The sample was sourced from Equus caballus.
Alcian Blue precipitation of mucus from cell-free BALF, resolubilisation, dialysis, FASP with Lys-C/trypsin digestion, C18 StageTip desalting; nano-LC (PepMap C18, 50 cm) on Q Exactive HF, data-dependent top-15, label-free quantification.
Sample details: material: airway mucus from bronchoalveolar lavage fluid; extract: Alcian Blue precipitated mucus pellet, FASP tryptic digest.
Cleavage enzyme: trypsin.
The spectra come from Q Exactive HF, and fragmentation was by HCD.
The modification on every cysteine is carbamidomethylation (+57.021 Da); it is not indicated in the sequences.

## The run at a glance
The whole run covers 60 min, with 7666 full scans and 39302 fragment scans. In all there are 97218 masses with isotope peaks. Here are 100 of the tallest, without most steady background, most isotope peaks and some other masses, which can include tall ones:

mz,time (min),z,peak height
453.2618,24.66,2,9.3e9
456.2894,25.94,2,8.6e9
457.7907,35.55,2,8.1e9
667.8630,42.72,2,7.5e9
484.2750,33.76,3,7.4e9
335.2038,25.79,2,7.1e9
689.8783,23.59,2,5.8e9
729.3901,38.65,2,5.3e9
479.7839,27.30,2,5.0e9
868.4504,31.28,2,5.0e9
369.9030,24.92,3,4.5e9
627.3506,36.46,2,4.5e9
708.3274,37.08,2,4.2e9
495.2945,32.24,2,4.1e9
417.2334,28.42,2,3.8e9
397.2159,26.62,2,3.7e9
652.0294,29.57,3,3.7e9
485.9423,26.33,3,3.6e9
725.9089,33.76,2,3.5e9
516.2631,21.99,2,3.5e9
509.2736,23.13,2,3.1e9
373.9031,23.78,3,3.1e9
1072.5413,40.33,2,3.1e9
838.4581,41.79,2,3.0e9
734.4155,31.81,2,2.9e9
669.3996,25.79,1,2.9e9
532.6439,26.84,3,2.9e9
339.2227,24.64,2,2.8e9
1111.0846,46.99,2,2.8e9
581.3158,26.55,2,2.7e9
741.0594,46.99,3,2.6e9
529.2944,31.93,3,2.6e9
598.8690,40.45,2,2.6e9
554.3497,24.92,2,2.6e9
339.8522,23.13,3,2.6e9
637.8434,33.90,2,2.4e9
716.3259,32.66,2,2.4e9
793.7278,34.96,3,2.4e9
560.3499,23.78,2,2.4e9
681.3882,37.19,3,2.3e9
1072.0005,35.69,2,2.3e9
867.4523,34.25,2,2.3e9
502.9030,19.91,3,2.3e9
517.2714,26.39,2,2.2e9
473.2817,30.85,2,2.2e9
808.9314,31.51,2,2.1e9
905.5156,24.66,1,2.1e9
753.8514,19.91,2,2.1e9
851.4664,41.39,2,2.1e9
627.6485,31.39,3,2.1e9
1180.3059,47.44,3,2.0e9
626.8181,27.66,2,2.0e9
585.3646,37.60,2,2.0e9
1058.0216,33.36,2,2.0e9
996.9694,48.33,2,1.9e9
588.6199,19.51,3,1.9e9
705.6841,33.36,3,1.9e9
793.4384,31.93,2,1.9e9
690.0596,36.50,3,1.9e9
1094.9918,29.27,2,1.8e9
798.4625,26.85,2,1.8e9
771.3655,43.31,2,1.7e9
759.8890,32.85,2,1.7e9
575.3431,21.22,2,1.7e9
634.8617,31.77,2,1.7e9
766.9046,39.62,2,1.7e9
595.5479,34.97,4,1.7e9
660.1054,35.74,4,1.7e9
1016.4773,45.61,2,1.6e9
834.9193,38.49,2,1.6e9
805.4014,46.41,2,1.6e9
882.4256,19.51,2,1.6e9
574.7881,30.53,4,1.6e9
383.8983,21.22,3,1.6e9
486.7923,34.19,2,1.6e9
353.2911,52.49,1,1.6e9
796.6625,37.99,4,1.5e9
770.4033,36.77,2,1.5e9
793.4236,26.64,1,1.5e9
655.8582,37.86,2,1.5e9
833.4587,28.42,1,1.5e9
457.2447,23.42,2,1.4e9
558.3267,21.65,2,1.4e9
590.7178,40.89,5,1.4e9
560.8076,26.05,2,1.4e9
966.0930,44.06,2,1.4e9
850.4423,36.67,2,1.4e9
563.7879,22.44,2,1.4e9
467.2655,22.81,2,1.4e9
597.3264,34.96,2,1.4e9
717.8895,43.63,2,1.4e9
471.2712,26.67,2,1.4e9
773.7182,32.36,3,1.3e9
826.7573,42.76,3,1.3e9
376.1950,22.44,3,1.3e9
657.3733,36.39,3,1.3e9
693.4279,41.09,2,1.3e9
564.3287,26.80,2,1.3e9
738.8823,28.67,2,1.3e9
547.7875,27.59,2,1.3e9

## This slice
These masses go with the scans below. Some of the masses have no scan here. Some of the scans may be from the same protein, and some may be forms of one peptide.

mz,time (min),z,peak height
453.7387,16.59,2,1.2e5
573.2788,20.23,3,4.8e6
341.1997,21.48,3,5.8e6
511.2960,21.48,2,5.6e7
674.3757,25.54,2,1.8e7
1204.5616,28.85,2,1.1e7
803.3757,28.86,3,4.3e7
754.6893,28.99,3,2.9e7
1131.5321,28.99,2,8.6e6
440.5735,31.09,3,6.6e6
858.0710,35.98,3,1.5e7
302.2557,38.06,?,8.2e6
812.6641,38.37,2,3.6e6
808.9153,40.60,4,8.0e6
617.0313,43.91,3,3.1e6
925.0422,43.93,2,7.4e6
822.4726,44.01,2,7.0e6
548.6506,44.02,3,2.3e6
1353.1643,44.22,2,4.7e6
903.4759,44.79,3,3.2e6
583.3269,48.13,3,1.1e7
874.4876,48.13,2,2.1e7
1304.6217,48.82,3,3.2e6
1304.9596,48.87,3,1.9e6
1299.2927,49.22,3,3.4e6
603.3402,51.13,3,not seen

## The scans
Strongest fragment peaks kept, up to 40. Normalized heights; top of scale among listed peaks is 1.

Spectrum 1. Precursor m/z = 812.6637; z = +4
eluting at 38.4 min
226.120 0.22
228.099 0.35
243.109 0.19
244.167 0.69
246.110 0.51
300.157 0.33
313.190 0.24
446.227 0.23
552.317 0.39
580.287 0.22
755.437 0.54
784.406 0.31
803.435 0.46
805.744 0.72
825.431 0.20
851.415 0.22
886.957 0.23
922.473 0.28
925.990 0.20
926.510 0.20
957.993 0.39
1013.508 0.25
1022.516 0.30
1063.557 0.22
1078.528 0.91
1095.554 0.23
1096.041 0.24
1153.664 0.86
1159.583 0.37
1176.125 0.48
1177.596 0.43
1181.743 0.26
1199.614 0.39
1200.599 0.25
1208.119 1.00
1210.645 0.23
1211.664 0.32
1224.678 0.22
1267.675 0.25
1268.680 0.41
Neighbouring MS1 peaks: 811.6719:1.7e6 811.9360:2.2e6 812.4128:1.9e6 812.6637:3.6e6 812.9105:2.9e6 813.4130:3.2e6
Peaks accounted for:
825.431: y6
886.957: y14(2+)
922.473: y15(2+)
957.993: y16(2+)
1095.554: y18(2+)
1159.583: y20(2+)
1208.119: y21(2+)
805.744: y21(3+)
246.110: b3
925.990: y16-CH4SO(2+)
1013.508: y17-NH3(2+)
1063.557: y18-CH4SO(2+)
1199.614: y21-NH3(2+)
228.099: b3-H2O
226.120: int(PGA)
Putative IDs:
#1 SGTIGSSELPGAFQAAGFHLNEHLYNM[+15.9949]IIR as its M+1 isotope, probability 0.90
From: Calpain small subunit 1 (CAPNS1, A0A3Q2KXP3)

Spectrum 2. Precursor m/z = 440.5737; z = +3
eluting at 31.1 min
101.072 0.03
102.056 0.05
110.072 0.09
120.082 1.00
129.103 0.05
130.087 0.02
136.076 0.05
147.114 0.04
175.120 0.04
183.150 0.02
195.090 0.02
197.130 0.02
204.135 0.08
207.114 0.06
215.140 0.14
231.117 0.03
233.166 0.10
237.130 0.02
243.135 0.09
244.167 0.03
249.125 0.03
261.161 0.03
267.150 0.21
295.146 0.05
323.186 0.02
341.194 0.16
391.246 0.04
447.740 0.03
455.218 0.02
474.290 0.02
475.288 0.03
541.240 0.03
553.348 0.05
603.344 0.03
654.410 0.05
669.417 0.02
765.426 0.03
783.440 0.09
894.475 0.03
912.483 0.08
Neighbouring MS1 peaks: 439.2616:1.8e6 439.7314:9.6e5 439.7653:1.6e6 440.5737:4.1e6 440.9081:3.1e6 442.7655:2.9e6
Peaks accounted for:
147.114: y1
204.135: y2
341.194: y3
553.348: y5
783.440: y7
912.483: y8
295.146: b2
129.103: y1-H2O
130.087: y1-NH3
323.186: y3-H2O
765.426: y7-H2O
894.475: y8-H2O
447.740: y8-H2O(2+)
267.150: a2
195.090: int(HG)
197.130: int(TL-H2O)
215.140: int(TL)
233.166: int(FL-CO)
243.135: int(LE)
261.161: int(FL)
102.056: imm(E)
110.072: imm(H)
120.082: imm(F)
Putative IDs:
#1 FFLEETLVHGK, probability 0.99
From: Opioid growth factor receptor (OGFR, A0A9L0R2K2)

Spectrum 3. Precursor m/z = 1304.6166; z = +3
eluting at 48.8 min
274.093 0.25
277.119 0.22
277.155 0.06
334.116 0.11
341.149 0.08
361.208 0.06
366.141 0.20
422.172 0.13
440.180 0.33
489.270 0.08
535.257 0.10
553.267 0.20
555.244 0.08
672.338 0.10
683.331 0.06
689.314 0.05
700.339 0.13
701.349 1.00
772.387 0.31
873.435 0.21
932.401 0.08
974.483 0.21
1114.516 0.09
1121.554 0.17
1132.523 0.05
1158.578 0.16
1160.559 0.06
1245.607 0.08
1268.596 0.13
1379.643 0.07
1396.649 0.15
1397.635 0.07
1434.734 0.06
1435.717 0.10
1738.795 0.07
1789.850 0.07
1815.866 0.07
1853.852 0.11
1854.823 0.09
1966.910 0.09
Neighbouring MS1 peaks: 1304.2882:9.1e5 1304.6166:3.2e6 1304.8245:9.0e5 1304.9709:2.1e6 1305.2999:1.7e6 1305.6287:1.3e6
Peaks accounted for:
361.208: y3
489.270: y4
701.349: y6
772.387: y7
873.435: y8
974.483: y9
1121.554: y10
1268.596: y11
1396.649: y12
1738.795: y15
1853.852: y16
1966.910: y17
277.119: b2
440.180: b3
553.267: b4
700.339: b5
683.331: y6-H2O
422.172: b3-H2O
535.257: b4-H2O
672.338: a5
277.155: int(YL)
341.149: int(PDQ)
555.244: int(PDQVD)
689.314: int(PTVFDE)
Putative IDs:
#1 EFYLFPTVFDEN[+0.9840]ESLLLDDNIQM[+15.9949]FTTAPDQVDK, probability 0.50
#2 EFYLFPTVFDENESLLLDDNIQM[+15.9949]FTTAPDQVDK as its M+1 isotope, probability 0.40
A deamidated peptide is hard to tell from a heavier isotope of the unmodified one.
From: Ceruloplasmin (CP, F6PQ46)

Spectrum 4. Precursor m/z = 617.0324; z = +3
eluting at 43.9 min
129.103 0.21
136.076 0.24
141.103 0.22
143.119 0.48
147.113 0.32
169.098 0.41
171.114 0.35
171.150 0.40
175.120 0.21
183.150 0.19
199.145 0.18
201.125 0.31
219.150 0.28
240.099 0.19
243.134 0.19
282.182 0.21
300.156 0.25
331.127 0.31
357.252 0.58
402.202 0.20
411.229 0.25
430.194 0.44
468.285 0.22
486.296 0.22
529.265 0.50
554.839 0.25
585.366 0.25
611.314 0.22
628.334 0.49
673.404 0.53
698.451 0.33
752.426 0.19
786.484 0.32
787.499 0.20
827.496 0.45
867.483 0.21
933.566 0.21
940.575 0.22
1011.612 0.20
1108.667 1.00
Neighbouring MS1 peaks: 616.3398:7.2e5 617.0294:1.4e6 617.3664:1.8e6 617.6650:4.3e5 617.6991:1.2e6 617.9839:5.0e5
Peaks accounted for:
147.113: y1
357.252: y3
486.296: y4
585.366: y5
698.451: y6
827.496: y7
940.575: y8
1011.612: y9
1108.667: y10
554.839: y10(2+)
199.145: b2
529.265: b5
628.334: b6
129.103: y1-H2O
468.285: y4-H2O
611.314: b6-NH3
171.150: a2
141.103: int(PA-CO)
169.098: int(PA)
243.134: int(LE)
282.182: int(IPA)
331.127: int(SEN)
411.229: int(PALE)
430.194: int(VSEN)
Putative IDs:
#1 VVSENVIPALELVEPIK, probability 0.99
From: Prosaposin (PSAP, F6YQM5)

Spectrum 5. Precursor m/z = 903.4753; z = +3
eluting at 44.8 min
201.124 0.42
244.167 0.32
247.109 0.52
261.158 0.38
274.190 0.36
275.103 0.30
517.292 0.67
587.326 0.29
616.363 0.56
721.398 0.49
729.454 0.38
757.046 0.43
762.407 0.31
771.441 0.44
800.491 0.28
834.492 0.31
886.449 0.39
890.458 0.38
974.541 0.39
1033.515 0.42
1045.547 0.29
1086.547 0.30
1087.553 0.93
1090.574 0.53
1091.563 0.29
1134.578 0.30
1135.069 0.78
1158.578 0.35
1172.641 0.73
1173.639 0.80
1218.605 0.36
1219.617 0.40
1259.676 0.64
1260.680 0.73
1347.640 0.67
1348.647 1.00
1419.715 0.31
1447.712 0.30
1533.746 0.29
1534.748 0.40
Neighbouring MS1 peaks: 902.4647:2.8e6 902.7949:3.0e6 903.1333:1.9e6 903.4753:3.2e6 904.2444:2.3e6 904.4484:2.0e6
Peaks accounted for:
261.158: y2
244.167: y4(2+)
974.541: y8
1172.641: y10
1259.676: y11
616.363: b5
729.454: b6
800.491: b7
1087.553: b10
1218.605: b11
1347.640: b12
1533.746: b14
1173.639: y10 M+1
1219.617: b11 M+1
1260.680: y11 M+1
1348.647: b12 M+1
1534.748: b14 M+1
Putative IDs:
#1 RLFAQLAGDDMEVSPTELMNILNK as its M+3 isotope, probability 0.90
From: Calpain small subunit 1 (CAPNS1, A0A3Q2KXP3)

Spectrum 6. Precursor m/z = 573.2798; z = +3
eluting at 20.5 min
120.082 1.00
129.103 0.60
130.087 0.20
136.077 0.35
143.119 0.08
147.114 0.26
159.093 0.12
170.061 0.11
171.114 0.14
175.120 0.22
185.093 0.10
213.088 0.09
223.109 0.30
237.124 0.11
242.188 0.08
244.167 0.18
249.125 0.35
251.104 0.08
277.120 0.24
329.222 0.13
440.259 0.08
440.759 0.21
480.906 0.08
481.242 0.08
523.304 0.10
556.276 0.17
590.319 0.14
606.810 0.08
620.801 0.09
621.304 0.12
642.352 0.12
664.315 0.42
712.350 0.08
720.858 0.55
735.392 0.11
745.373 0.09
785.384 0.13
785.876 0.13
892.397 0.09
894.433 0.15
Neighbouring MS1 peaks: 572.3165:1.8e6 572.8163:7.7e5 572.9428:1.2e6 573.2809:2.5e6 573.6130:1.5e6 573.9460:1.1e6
Peaks accounted for:
175.120: y1
556.276: y9(2+)
620.801: y10(2+)
664.315: y11(2+)
720.858: y12(2+)
480.906: y12(3+)
785.384: y13(2+)
277.120: b2
712.350: y12-NH3(2+)
249.125: a2
143.119: int(GL-CO)
171.114: int(GL)
120.082: imm(F)
481.242: y12(3+) M+1
621.304: y10(2+) M+1
Putative IDs:
#1 FELSEHCSERPGLR as its M+1 isotope, probability 0.90
From: Dynactin subunit 1 (DCTN1, A0A9L0T9N5)

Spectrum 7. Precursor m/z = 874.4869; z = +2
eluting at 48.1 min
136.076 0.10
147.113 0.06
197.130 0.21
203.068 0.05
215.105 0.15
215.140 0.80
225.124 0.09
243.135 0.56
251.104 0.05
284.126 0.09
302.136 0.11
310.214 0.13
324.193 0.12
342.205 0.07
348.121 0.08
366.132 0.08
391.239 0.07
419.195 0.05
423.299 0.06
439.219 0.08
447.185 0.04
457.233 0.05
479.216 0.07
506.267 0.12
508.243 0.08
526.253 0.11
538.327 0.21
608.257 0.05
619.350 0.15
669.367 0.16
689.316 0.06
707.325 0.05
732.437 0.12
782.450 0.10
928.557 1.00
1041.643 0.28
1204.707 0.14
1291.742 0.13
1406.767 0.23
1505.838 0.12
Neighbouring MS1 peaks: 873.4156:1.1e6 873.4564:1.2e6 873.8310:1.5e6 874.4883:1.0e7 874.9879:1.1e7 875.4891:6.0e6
Peaks accounted for:
147.113: y1
391.239: y3
506.267: y4
619.350: y5
732.437: y6
928.557: y8
1041.643: y9
1204.707: y10
1291.742: y11
1406.767: y12
1505.838: y13
243.135: b2
342.205: b3
457.233: b4
707.325: b6
225.124: b2-H2O
324.193: b3-H2O
439.219: b4-H2O
526.253: b5-H2O
689.316: b6-H2O
215.140: a2
197.130: int(PV)
203.068: int(DS)
215.105: int(VD)
251.104: int(SY)
284.126: int(VDS-H2O)
302.136: int(VDS)
310.214: int(LPV)
348.121: int(DSY-H2O)
366.132: int(DSY)
423.299: int(LPVI)
479.216: int(DSYL)
538.327: int(PVILD)
669.367: int(PVILDM)
136.076: imm(Y)
Putative IDs:
#1 EIVDSYLPVILDMIK, probability 0.99
From: Prosaposin (PSAP, F6YQM5)

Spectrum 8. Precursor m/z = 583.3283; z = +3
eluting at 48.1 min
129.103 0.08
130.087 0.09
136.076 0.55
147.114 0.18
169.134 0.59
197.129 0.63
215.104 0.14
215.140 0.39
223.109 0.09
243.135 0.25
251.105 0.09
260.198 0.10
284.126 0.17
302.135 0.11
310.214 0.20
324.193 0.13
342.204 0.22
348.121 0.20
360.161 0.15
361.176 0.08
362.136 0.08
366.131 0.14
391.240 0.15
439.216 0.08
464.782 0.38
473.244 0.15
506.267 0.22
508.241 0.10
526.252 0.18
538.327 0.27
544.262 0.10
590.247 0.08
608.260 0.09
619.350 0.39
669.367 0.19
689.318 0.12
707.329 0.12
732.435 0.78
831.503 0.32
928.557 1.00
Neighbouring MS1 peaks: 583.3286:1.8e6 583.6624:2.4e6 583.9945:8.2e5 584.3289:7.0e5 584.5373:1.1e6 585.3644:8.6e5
Same neutral mass as scan 7, at another charge and at about the same time. The peaks in common include that scan's b3, b6, y1, y3, y4, y5, y6 and y8.
Peaks accounted for:
147.114: y1
260.198: y2
391.240: y3
506.267: y4
619.350: y5
732.435: y6
831.503: y7
928.557: y8
464.782: y8(2+)
243.135: b2
342.204: b3
544.262: b5
707.329: b6
129.103: y1-H2O
130.087: y1-NH3
324.193: b3-H2O
439.216: b4-H2O
526.252: b5-H2O
689.318: b6-H2O
215.140: a2
169.134: int(PV-CO)
197.129: int(PV)
215.104: int(VD)
223.109: int(SY-CO)
251.105: int(SY)
284.126: int(VDS-H2O)
302.135: int(VDS)
310.214: int(LPV)
348.121: int(DSY-H2O)
360.161: int(LDM)
366.131: int(DSY)
473.244: int(ILDM)
538.327: int(PVILD)
669.367: int(PVILDM)
136.076: imm(Y)
Putative IDs:
#1 EIVDSYLPVILDMIK, probability 0.99
From: Prosaposin (PSAP, F6YQM5)

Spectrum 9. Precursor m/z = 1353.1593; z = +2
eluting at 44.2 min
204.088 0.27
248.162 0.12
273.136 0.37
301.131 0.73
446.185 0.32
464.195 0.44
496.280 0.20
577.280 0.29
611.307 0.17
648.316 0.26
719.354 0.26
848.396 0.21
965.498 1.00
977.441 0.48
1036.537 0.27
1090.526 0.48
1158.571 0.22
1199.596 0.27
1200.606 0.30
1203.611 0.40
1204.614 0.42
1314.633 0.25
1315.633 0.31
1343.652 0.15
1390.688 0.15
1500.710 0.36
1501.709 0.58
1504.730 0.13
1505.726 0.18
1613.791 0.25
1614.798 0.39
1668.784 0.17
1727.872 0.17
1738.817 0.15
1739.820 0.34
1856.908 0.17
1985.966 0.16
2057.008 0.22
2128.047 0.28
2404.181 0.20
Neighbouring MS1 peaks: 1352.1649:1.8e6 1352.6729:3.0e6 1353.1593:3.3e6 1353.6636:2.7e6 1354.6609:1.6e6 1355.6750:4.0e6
Peaks accounted for:
248.162: y2
496.280: y4
611.307: y5
965.498: y9
1036.537: y10
1199.596: y11
1314.633: y12
1500.710: y13
1613.791: y14
301.131: b2
464.195: b3
577.280: b4
648.316: b5
719.354: b6
848.396: b7
977.441: b8
1090.526: b9
1203.611: b10
1504.730: b12
1738.817: b14
446.185: b3-H2O
273.136: a2
1343.652: prec-NH3(2+)
1200.606: y11 M+1
1204.614: b10 M+1
1315.633: y12 M+1
1501.709: y13 M+1
1505.726: b12 M+1
1614.798: y14 M+1
1739.820: b14 M+1
Putative IDs:
#1 HYYIAAEEIIWDYAPSGIDTFTK as its M+2 isotope, probability 0.99
From: Ceruloplasmin (CP, F6PQ46)

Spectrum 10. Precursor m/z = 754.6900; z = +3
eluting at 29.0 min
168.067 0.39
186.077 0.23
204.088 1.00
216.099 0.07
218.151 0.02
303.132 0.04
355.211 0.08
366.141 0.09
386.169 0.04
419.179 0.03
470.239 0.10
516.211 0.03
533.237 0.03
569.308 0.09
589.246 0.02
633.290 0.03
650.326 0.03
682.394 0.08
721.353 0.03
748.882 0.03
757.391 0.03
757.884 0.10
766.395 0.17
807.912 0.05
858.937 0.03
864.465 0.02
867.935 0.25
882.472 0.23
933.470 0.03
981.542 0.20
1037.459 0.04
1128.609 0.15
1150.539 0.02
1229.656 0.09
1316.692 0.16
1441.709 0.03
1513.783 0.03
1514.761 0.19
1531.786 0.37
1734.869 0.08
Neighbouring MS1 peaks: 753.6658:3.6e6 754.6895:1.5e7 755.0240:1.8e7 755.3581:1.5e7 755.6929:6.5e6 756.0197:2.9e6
Peaks accounted for:
218.151: y2
355.211: y3
470.239: y4
569.308: y5
682.394: y6
882.472: y8
981.542: y9
1128.609: y10
1229.656: y11
1316.692: y12
216.099: b2
303.132: b3
864.465: y8-H2O
386.169: b4-H2O
533.237: b5-H2O
633.290: b6-NH3
168.067: oxonium HexNAc-2H2O
186.077: oxonium HexNAc-H2O
204.088: oxonium HexNAc
366.141: oxonium HexHexNAc
766.395: Y0(2+)
867.935: Y1(2+)
1531.786: Y0
1734.869: Y1
Putative IDs:
#1 TNSTFVEALVDHAK with an N-glycan of about 730 Da, composition not settled, probability 0.90
From: Prosaposin (PSAP, F6YQM5)

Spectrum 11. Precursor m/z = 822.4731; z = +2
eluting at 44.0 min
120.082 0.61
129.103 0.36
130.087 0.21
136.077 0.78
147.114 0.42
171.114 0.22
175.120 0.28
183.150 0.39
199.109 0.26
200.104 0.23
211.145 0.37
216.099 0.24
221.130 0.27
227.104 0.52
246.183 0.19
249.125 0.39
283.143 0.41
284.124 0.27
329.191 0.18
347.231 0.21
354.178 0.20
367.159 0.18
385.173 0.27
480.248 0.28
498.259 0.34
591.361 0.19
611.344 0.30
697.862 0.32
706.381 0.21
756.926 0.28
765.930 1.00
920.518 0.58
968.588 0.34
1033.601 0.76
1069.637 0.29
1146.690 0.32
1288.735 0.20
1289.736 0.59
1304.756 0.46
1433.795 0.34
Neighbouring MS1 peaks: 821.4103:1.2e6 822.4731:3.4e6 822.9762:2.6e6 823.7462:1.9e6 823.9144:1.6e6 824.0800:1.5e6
Peaks accounted for:
147.114: y1
246.183: y2
347.231: y3
591.361: y5
706.381: y6
920.518: y8
1033.601: y9
1146.690: y10
1304.756: y12
1433.795: y13
765.930: y14(2+)
211.145: b2
498.259: b5
611.344: b6
129.103: y1-H2O
130.087: y1-NH3
756.926: y14-H2O(2+)
480.248: b5-H2O
183.150: a2
199.109: int(PE-CO)
227.104: int(PE)
284.124: int(PEG)
385.173: int(PEGT)
Putative IDs:
#1 IPEGTILTLDMLTVK, probability 0.99
From: N-acetylneuraminate-9-phosphate synthase (NANS, F6YM24)

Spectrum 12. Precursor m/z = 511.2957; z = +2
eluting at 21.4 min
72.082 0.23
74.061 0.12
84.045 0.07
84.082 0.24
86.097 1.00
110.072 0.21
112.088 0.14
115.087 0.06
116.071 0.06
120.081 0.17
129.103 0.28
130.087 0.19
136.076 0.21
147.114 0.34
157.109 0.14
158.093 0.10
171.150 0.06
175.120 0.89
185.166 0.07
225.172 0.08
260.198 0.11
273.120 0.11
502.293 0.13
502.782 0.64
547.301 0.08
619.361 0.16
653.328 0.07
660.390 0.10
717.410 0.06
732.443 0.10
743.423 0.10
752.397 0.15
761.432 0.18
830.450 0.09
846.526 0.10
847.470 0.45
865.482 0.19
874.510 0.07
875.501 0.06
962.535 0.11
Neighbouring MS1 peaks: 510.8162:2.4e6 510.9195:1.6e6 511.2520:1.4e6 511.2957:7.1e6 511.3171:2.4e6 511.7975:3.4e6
Peaks accounted for:
175.120: y1
653.328: y5
752.397: y6
865.482: y7
619.361: b5
732.443: b6
847.470: b7
157.109: y1-H2O
158.093: y1-NH3
273.120: y2-NH3
830.450: b7-NH3
502.293: prec-H2O(2+)
502.782: prec-NH3(2+)
72.082: imm(V)
86.097: imm(L/I)
112.088: imm(R-NH3)
136.076: imm(Y)
Putative IDs:
#1 RLVSYLDR, probability 0.99
From: Prosaposin (PSAP, F6YQM5)

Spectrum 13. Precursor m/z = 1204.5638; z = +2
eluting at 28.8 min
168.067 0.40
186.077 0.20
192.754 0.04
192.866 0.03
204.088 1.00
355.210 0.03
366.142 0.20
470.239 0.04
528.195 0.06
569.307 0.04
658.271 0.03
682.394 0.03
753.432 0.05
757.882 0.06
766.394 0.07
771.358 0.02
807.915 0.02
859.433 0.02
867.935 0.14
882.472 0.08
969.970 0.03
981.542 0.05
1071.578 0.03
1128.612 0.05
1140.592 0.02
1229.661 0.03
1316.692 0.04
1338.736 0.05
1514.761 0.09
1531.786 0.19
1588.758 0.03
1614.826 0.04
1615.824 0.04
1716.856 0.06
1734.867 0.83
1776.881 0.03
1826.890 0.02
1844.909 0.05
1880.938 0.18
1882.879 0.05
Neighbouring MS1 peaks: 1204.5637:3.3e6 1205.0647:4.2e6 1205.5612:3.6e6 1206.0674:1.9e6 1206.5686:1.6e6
Peaks accounted for:
355.210: y3
470.239: y4
569.307: y5
682.394: y6
753.432: y7
882.472: y8
981.542: y9
1128.612: y10
1229.661: y11
1316.692: y12
168.067: oxonium HexNAc-2H2O
186.077: oxonium HexNAc-H2O
204.088: oxonium HexNAc
366.142: oxonium HexHexNAc
528.195: oxonium Hex2HexNAc
766.394: Y0(2+)
867.935: Y1(2+)
1531.786: Y0
1734.867: Y1
1880.938: Y1+Fuc
Putative IDs:
#1 TNSTFVEALVDHAK plus an N-glycan near 876 Da; its composition is open, probability 0.90
From: Prosaposin (PSAP, F6YQM5)

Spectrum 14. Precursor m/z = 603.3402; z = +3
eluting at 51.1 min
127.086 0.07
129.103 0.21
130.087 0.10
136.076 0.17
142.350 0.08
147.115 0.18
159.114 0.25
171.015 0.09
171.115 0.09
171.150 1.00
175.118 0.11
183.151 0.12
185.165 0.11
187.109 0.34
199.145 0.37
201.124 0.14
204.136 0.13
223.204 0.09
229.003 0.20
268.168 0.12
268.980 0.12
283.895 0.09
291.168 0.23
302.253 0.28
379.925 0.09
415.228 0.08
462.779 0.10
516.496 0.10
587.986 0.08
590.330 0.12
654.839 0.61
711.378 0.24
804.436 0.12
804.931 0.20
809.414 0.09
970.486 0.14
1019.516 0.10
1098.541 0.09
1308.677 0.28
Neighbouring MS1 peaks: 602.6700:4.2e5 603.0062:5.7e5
Peaks accounted for: -
Putative IDs: unidentified

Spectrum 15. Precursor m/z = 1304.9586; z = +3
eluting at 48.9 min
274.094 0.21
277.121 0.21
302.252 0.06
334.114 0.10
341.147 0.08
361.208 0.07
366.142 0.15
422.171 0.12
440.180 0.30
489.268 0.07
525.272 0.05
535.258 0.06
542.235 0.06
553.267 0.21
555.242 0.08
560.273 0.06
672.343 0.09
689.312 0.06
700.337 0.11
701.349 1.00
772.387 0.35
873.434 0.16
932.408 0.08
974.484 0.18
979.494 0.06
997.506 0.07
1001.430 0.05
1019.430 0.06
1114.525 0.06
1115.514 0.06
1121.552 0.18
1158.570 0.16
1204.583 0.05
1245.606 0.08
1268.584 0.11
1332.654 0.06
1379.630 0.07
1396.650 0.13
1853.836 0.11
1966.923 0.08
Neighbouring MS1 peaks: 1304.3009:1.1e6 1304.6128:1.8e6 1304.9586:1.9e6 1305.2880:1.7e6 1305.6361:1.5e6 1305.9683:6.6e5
Peaks accounted for:
361.208: y3
489.268: y4
701.349: y6
772.387: y7
873.434: y8
974.484: y9
1121.552: y10
1268.584: y11
1396.650: y12
1853.836: y16
1966.923: y17
277.121: b2
440.180: b3
553.267: b4
700.337: b5
997.506: b8
1204.583: y11-CH4SO
1332.654: y12-CH4SO
1379.630: y12-NH3
422.171: b3-H2O
535.258: b4-H2O
979.494: b8-H2O
525.272: a4
672.343: a5
341.147: int(PDQ)
555.242: int(PDQVD)
560.273: int(PTVFD)
689.312: int(PTVFDE)
Putative IDs:
#1 EFYLFPTVFDENESLLLDDNIQM[+15.9949]FTTAPDQVDK as its M+2 isotope, probability 0.95
From: Ceruloplasmin (CP, F6PQ46)

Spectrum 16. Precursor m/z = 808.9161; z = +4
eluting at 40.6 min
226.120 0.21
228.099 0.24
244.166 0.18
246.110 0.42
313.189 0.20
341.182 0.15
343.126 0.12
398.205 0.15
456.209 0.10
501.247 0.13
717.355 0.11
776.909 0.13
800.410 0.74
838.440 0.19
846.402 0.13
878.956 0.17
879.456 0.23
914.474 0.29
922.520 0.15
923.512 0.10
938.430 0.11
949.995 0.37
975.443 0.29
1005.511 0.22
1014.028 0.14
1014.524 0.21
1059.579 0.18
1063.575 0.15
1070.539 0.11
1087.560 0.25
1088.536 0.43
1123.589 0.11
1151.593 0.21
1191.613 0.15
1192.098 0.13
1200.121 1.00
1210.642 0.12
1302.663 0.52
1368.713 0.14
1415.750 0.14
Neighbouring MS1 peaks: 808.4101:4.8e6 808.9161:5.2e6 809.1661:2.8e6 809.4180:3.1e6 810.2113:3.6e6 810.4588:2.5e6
Peaks accounted for:
922.520: y7
1059.579: y8
1302.663: y10
1415.750: y11
776.909: y12(2+)
878.956: y14(2+)
914.474: y15(2+)
949.995: y16(2+)
1014.028: y17(2+)
1087.560: y18(2+)
1151.593: y20(2+)
1200.121: y21(2+)
800.410: y21(3+)
246.110: b3
1005.511: y17-NH3(2+)
1191.613: y21-NH3(2+)
228.099: b3-H2O
341.182: b4-H2O
398.205: b5-H2O
226.120: int(PGA)
501.247: int(PGAFQ)
879.456: y14(2+) M+1
1014.524: y17(2+) M+1
Putative IDs:
#1 SGTIGSSELPGAFQAAGFHLNEHLYNMIIR as its M+2 isotope, probability 0.90
From: Calpain small subunit 1 (CAPNS1, A0A3Q2KXP3)

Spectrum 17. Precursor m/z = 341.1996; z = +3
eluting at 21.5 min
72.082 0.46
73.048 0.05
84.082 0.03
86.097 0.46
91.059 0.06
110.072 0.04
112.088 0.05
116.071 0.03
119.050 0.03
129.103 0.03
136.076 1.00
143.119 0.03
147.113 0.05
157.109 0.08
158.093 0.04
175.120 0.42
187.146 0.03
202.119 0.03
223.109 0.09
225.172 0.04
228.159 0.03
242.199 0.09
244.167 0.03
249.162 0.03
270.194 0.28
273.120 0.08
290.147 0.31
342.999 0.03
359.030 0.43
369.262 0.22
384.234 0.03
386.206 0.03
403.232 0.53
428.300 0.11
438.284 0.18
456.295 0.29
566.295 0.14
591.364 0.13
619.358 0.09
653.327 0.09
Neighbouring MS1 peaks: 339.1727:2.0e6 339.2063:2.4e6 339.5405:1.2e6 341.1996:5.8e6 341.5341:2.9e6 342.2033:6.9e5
Same neutral mass as scan 12, in a different charge state and at about the same time. The peaks in common include that scan's b5, y1 and y5.
Peaks accounted for:
175.120: y1
290.147: y2
403.232: y3
202.119: y3(2+)
566.295: y4
653.327: y5
270.194: b2
369.262: b3
456.295: b4
619.358: b5
157.109: y1-H2O
158.093: y1-NH3
273.120: y2-NH3
386.206: y3-NH3
438.284: b4-H2O
242.199: a2
428.300: a4
591.364: a5
72.082: imm(V)
86.097: imm(L/I)
112.088: imm(R-NH3)
136.076: imm(Y)
Putative IDs:
#1 RLVSYLDR, probability 0.99
From: Prosaposin (PSAP, F6YQM5)

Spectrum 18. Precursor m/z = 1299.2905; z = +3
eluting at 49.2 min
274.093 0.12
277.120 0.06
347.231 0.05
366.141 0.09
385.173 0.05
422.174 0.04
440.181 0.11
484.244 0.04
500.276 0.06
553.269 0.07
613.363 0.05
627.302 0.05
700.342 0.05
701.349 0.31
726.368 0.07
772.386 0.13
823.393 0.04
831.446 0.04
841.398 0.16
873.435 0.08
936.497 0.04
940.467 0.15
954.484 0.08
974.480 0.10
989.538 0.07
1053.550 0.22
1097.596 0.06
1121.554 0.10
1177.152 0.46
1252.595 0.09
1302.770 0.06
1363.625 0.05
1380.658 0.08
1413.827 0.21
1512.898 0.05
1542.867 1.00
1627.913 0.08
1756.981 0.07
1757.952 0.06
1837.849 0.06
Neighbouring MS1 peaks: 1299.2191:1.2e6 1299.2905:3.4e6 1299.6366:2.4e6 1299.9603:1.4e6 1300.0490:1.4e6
Peaks accounted for:
701.349: y6
772.386: y7
873.435: y8
974.480: y9
1121.554: y10
1252.595: y11
1380.658: y12
1837.849: y16
277.120: b2
440.181: b3
553.269: b4
700.342: b5
1363.625: y12-NH3
422.174: b3-H2O
385.173: int(TAPD)
Putative IDs:
#1 EFYLFPTVFDENESLLLDDNIQMFTTAPDQVDK as its M+1 isotope, probability 0.85
#2 EFYLFPTVFDEN[+0.9840]ESLLLDDNIQMFTTAPDQVDK, probability 0.05
A deamidated peptide is hard to tell from a heavier isotope of the unmodified one.
From: Ceruloplasmin (CP, F6PQ46)

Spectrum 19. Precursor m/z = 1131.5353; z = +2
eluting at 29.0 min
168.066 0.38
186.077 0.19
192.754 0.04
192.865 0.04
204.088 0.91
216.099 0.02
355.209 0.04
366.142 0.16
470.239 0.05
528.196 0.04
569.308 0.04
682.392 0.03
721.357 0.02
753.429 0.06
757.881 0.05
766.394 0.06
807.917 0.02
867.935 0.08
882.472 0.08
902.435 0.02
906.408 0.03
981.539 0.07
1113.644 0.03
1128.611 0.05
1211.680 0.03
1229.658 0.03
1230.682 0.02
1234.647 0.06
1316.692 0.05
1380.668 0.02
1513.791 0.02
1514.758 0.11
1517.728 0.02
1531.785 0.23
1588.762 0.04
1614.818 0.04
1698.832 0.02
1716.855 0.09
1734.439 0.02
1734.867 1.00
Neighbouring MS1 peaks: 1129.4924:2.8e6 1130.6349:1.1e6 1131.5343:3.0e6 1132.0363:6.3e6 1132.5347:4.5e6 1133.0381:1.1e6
Peaks accounted for:
355.209: y3
470.239: y4
569.308: y5
682.392: y6
753.429: y7
882.472: y8
981.539: y9
1128.611: y10
1229.658: y11
1316.692: y12
216.099: b2
168.066: oxonium HexNAc-2H2O
186.077: oxonium HexNAc-H2O
204.088: oxonium HexNAc
366.142: oxonium HexHexNAc
528.196: oxonium Hex2HexNAc
766.394: Y0(2+)
867.935: Y1(2+)
1531.785: Y0
1734.867: Y1
Putative IDs:
#1 TNSTFVEALVDHAK with an N-glycan of about 730 Da, composition not settled, probability 0.90
From: Prosaposin (PSAP, F6YQM5)

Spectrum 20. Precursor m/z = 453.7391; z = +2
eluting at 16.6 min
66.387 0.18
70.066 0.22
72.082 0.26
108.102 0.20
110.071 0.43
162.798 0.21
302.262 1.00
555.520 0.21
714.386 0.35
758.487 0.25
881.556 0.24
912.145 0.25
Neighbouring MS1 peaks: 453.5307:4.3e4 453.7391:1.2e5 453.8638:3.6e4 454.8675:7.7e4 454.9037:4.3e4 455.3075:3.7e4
Peaks accounted for:
714.386: b8
72.082: imm(V)
Putative IDs:
#1 RAAVAASSSS, probability 0.55
From: Ribosomal protein L37 (RPL37, A0A5F5PRZ1), if the peptide is right

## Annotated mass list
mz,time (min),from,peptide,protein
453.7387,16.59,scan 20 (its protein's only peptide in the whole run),RAAVAASSSS (uncertain),"RPL37, if the peptide is right (rests on one peptide)"
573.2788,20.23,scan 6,FELSEHCSERPGLR as its M+1 isotope,DCTN1
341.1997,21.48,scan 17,RLVSYLDR,PSAP
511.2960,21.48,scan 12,RLVSYLDR,PSAP
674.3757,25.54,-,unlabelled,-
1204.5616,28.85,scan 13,"TNSTFVEALVDHAK, glycosylated (about 876 Da of glycan, composition uncertain)",PSAP
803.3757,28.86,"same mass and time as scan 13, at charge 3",TNSTFVEALVDHAK plus an N-glycan near 876 Da; its composition is open,PSAP
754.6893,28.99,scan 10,"TNSTFVEALVDHAK with an N-glycan of about 730 Da, composition not settled",PSAP
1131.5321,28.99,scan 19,"TNSTFVEALVDHAK with an N-glycan of about 730 Da, composition not settled",PSAP
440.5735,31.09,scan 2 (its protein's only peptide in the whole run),FFLEETLVHGK,OGFR (rests on one peptide)
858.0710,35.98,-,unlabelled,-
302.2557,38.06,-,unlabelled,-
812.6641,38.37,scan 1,SGTIGSSELPGAFQAAGFHLNEHLYNM[+15.9949]IIR as its M+1 isotope,CAPNS1
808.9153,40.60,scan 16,SGTIGSSELPGAFQAAGFHLNEHLYNMIIR as its M+2 isotope,CAPNS1
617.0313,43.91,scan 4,VVSENVIPALELVEPIK,PSAP
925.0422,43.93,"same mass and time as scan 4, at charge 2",VVSENVIPALELVEPIK,PSAP
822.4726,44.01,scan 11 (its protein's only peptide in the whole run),IPEGTILTLDMLTVK,NANS (rests on one peptide)
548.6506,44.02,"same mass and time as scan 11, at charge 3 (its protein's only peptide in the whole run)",IPEGTILTLDMLTVK,NANS (rests on one peptide)
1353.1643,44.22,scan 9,HYYIAAEEIIWDYAPSGIDTFTK as its M+2 isotope,Ceruloplasmin (F6PQ46)
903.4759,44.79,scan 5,RLFAQLAGDDMEVSPTELMNILNK as its M+3 isotope,CAPNS1
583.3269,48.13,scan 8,EIVDSYLPVILDMIK,PSAP
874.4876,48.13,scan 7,EIVDSYLPVILDMIK,PSAP
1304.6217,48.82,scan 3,EFYLFPTVFDEN[+0.9840]ESLLLDDNIQM[+15.9949]FTTAPDQVDK (uncertain),Ceruloplasmin (F6PQ46)
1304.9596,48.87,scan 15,EFYLFPTVFDENESLLLDDNIQM[+15.9949]FTTAPDQVDK as its M+2 isotope,Ceruloplasmin (F6PQ46)
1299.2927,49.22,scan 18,EFYLFPTVFDENESLLLDDNIQMFTTAPDQVDK as its M+1 isotope,Ceruloplasmin (F6PQ46)
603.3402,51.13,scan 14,unlabelled,-

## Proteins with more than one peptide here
- Scans 1, 5 and 16: 2 peptides of Calpain small subunit 1 (CAPNS1, A0A3Q2KXP3). These scans cover residues 100-123 and 183-212 of its 318 residues.
- Scans 3, 9, 15 and 18: 2 peptides of Ceruloplasmin (CP, F6PQ46). These scans cover residues 372-394 and 576-608 of its 1066 residues.
- Scans 4, 7, 8, 10, 12, 13, 17 and 19: 4 peptides of Prosaposin (PSAP, F6YQM5). These scans cover residues 108-122, 214-227, 287-303 and 413-420 of its 551 residues.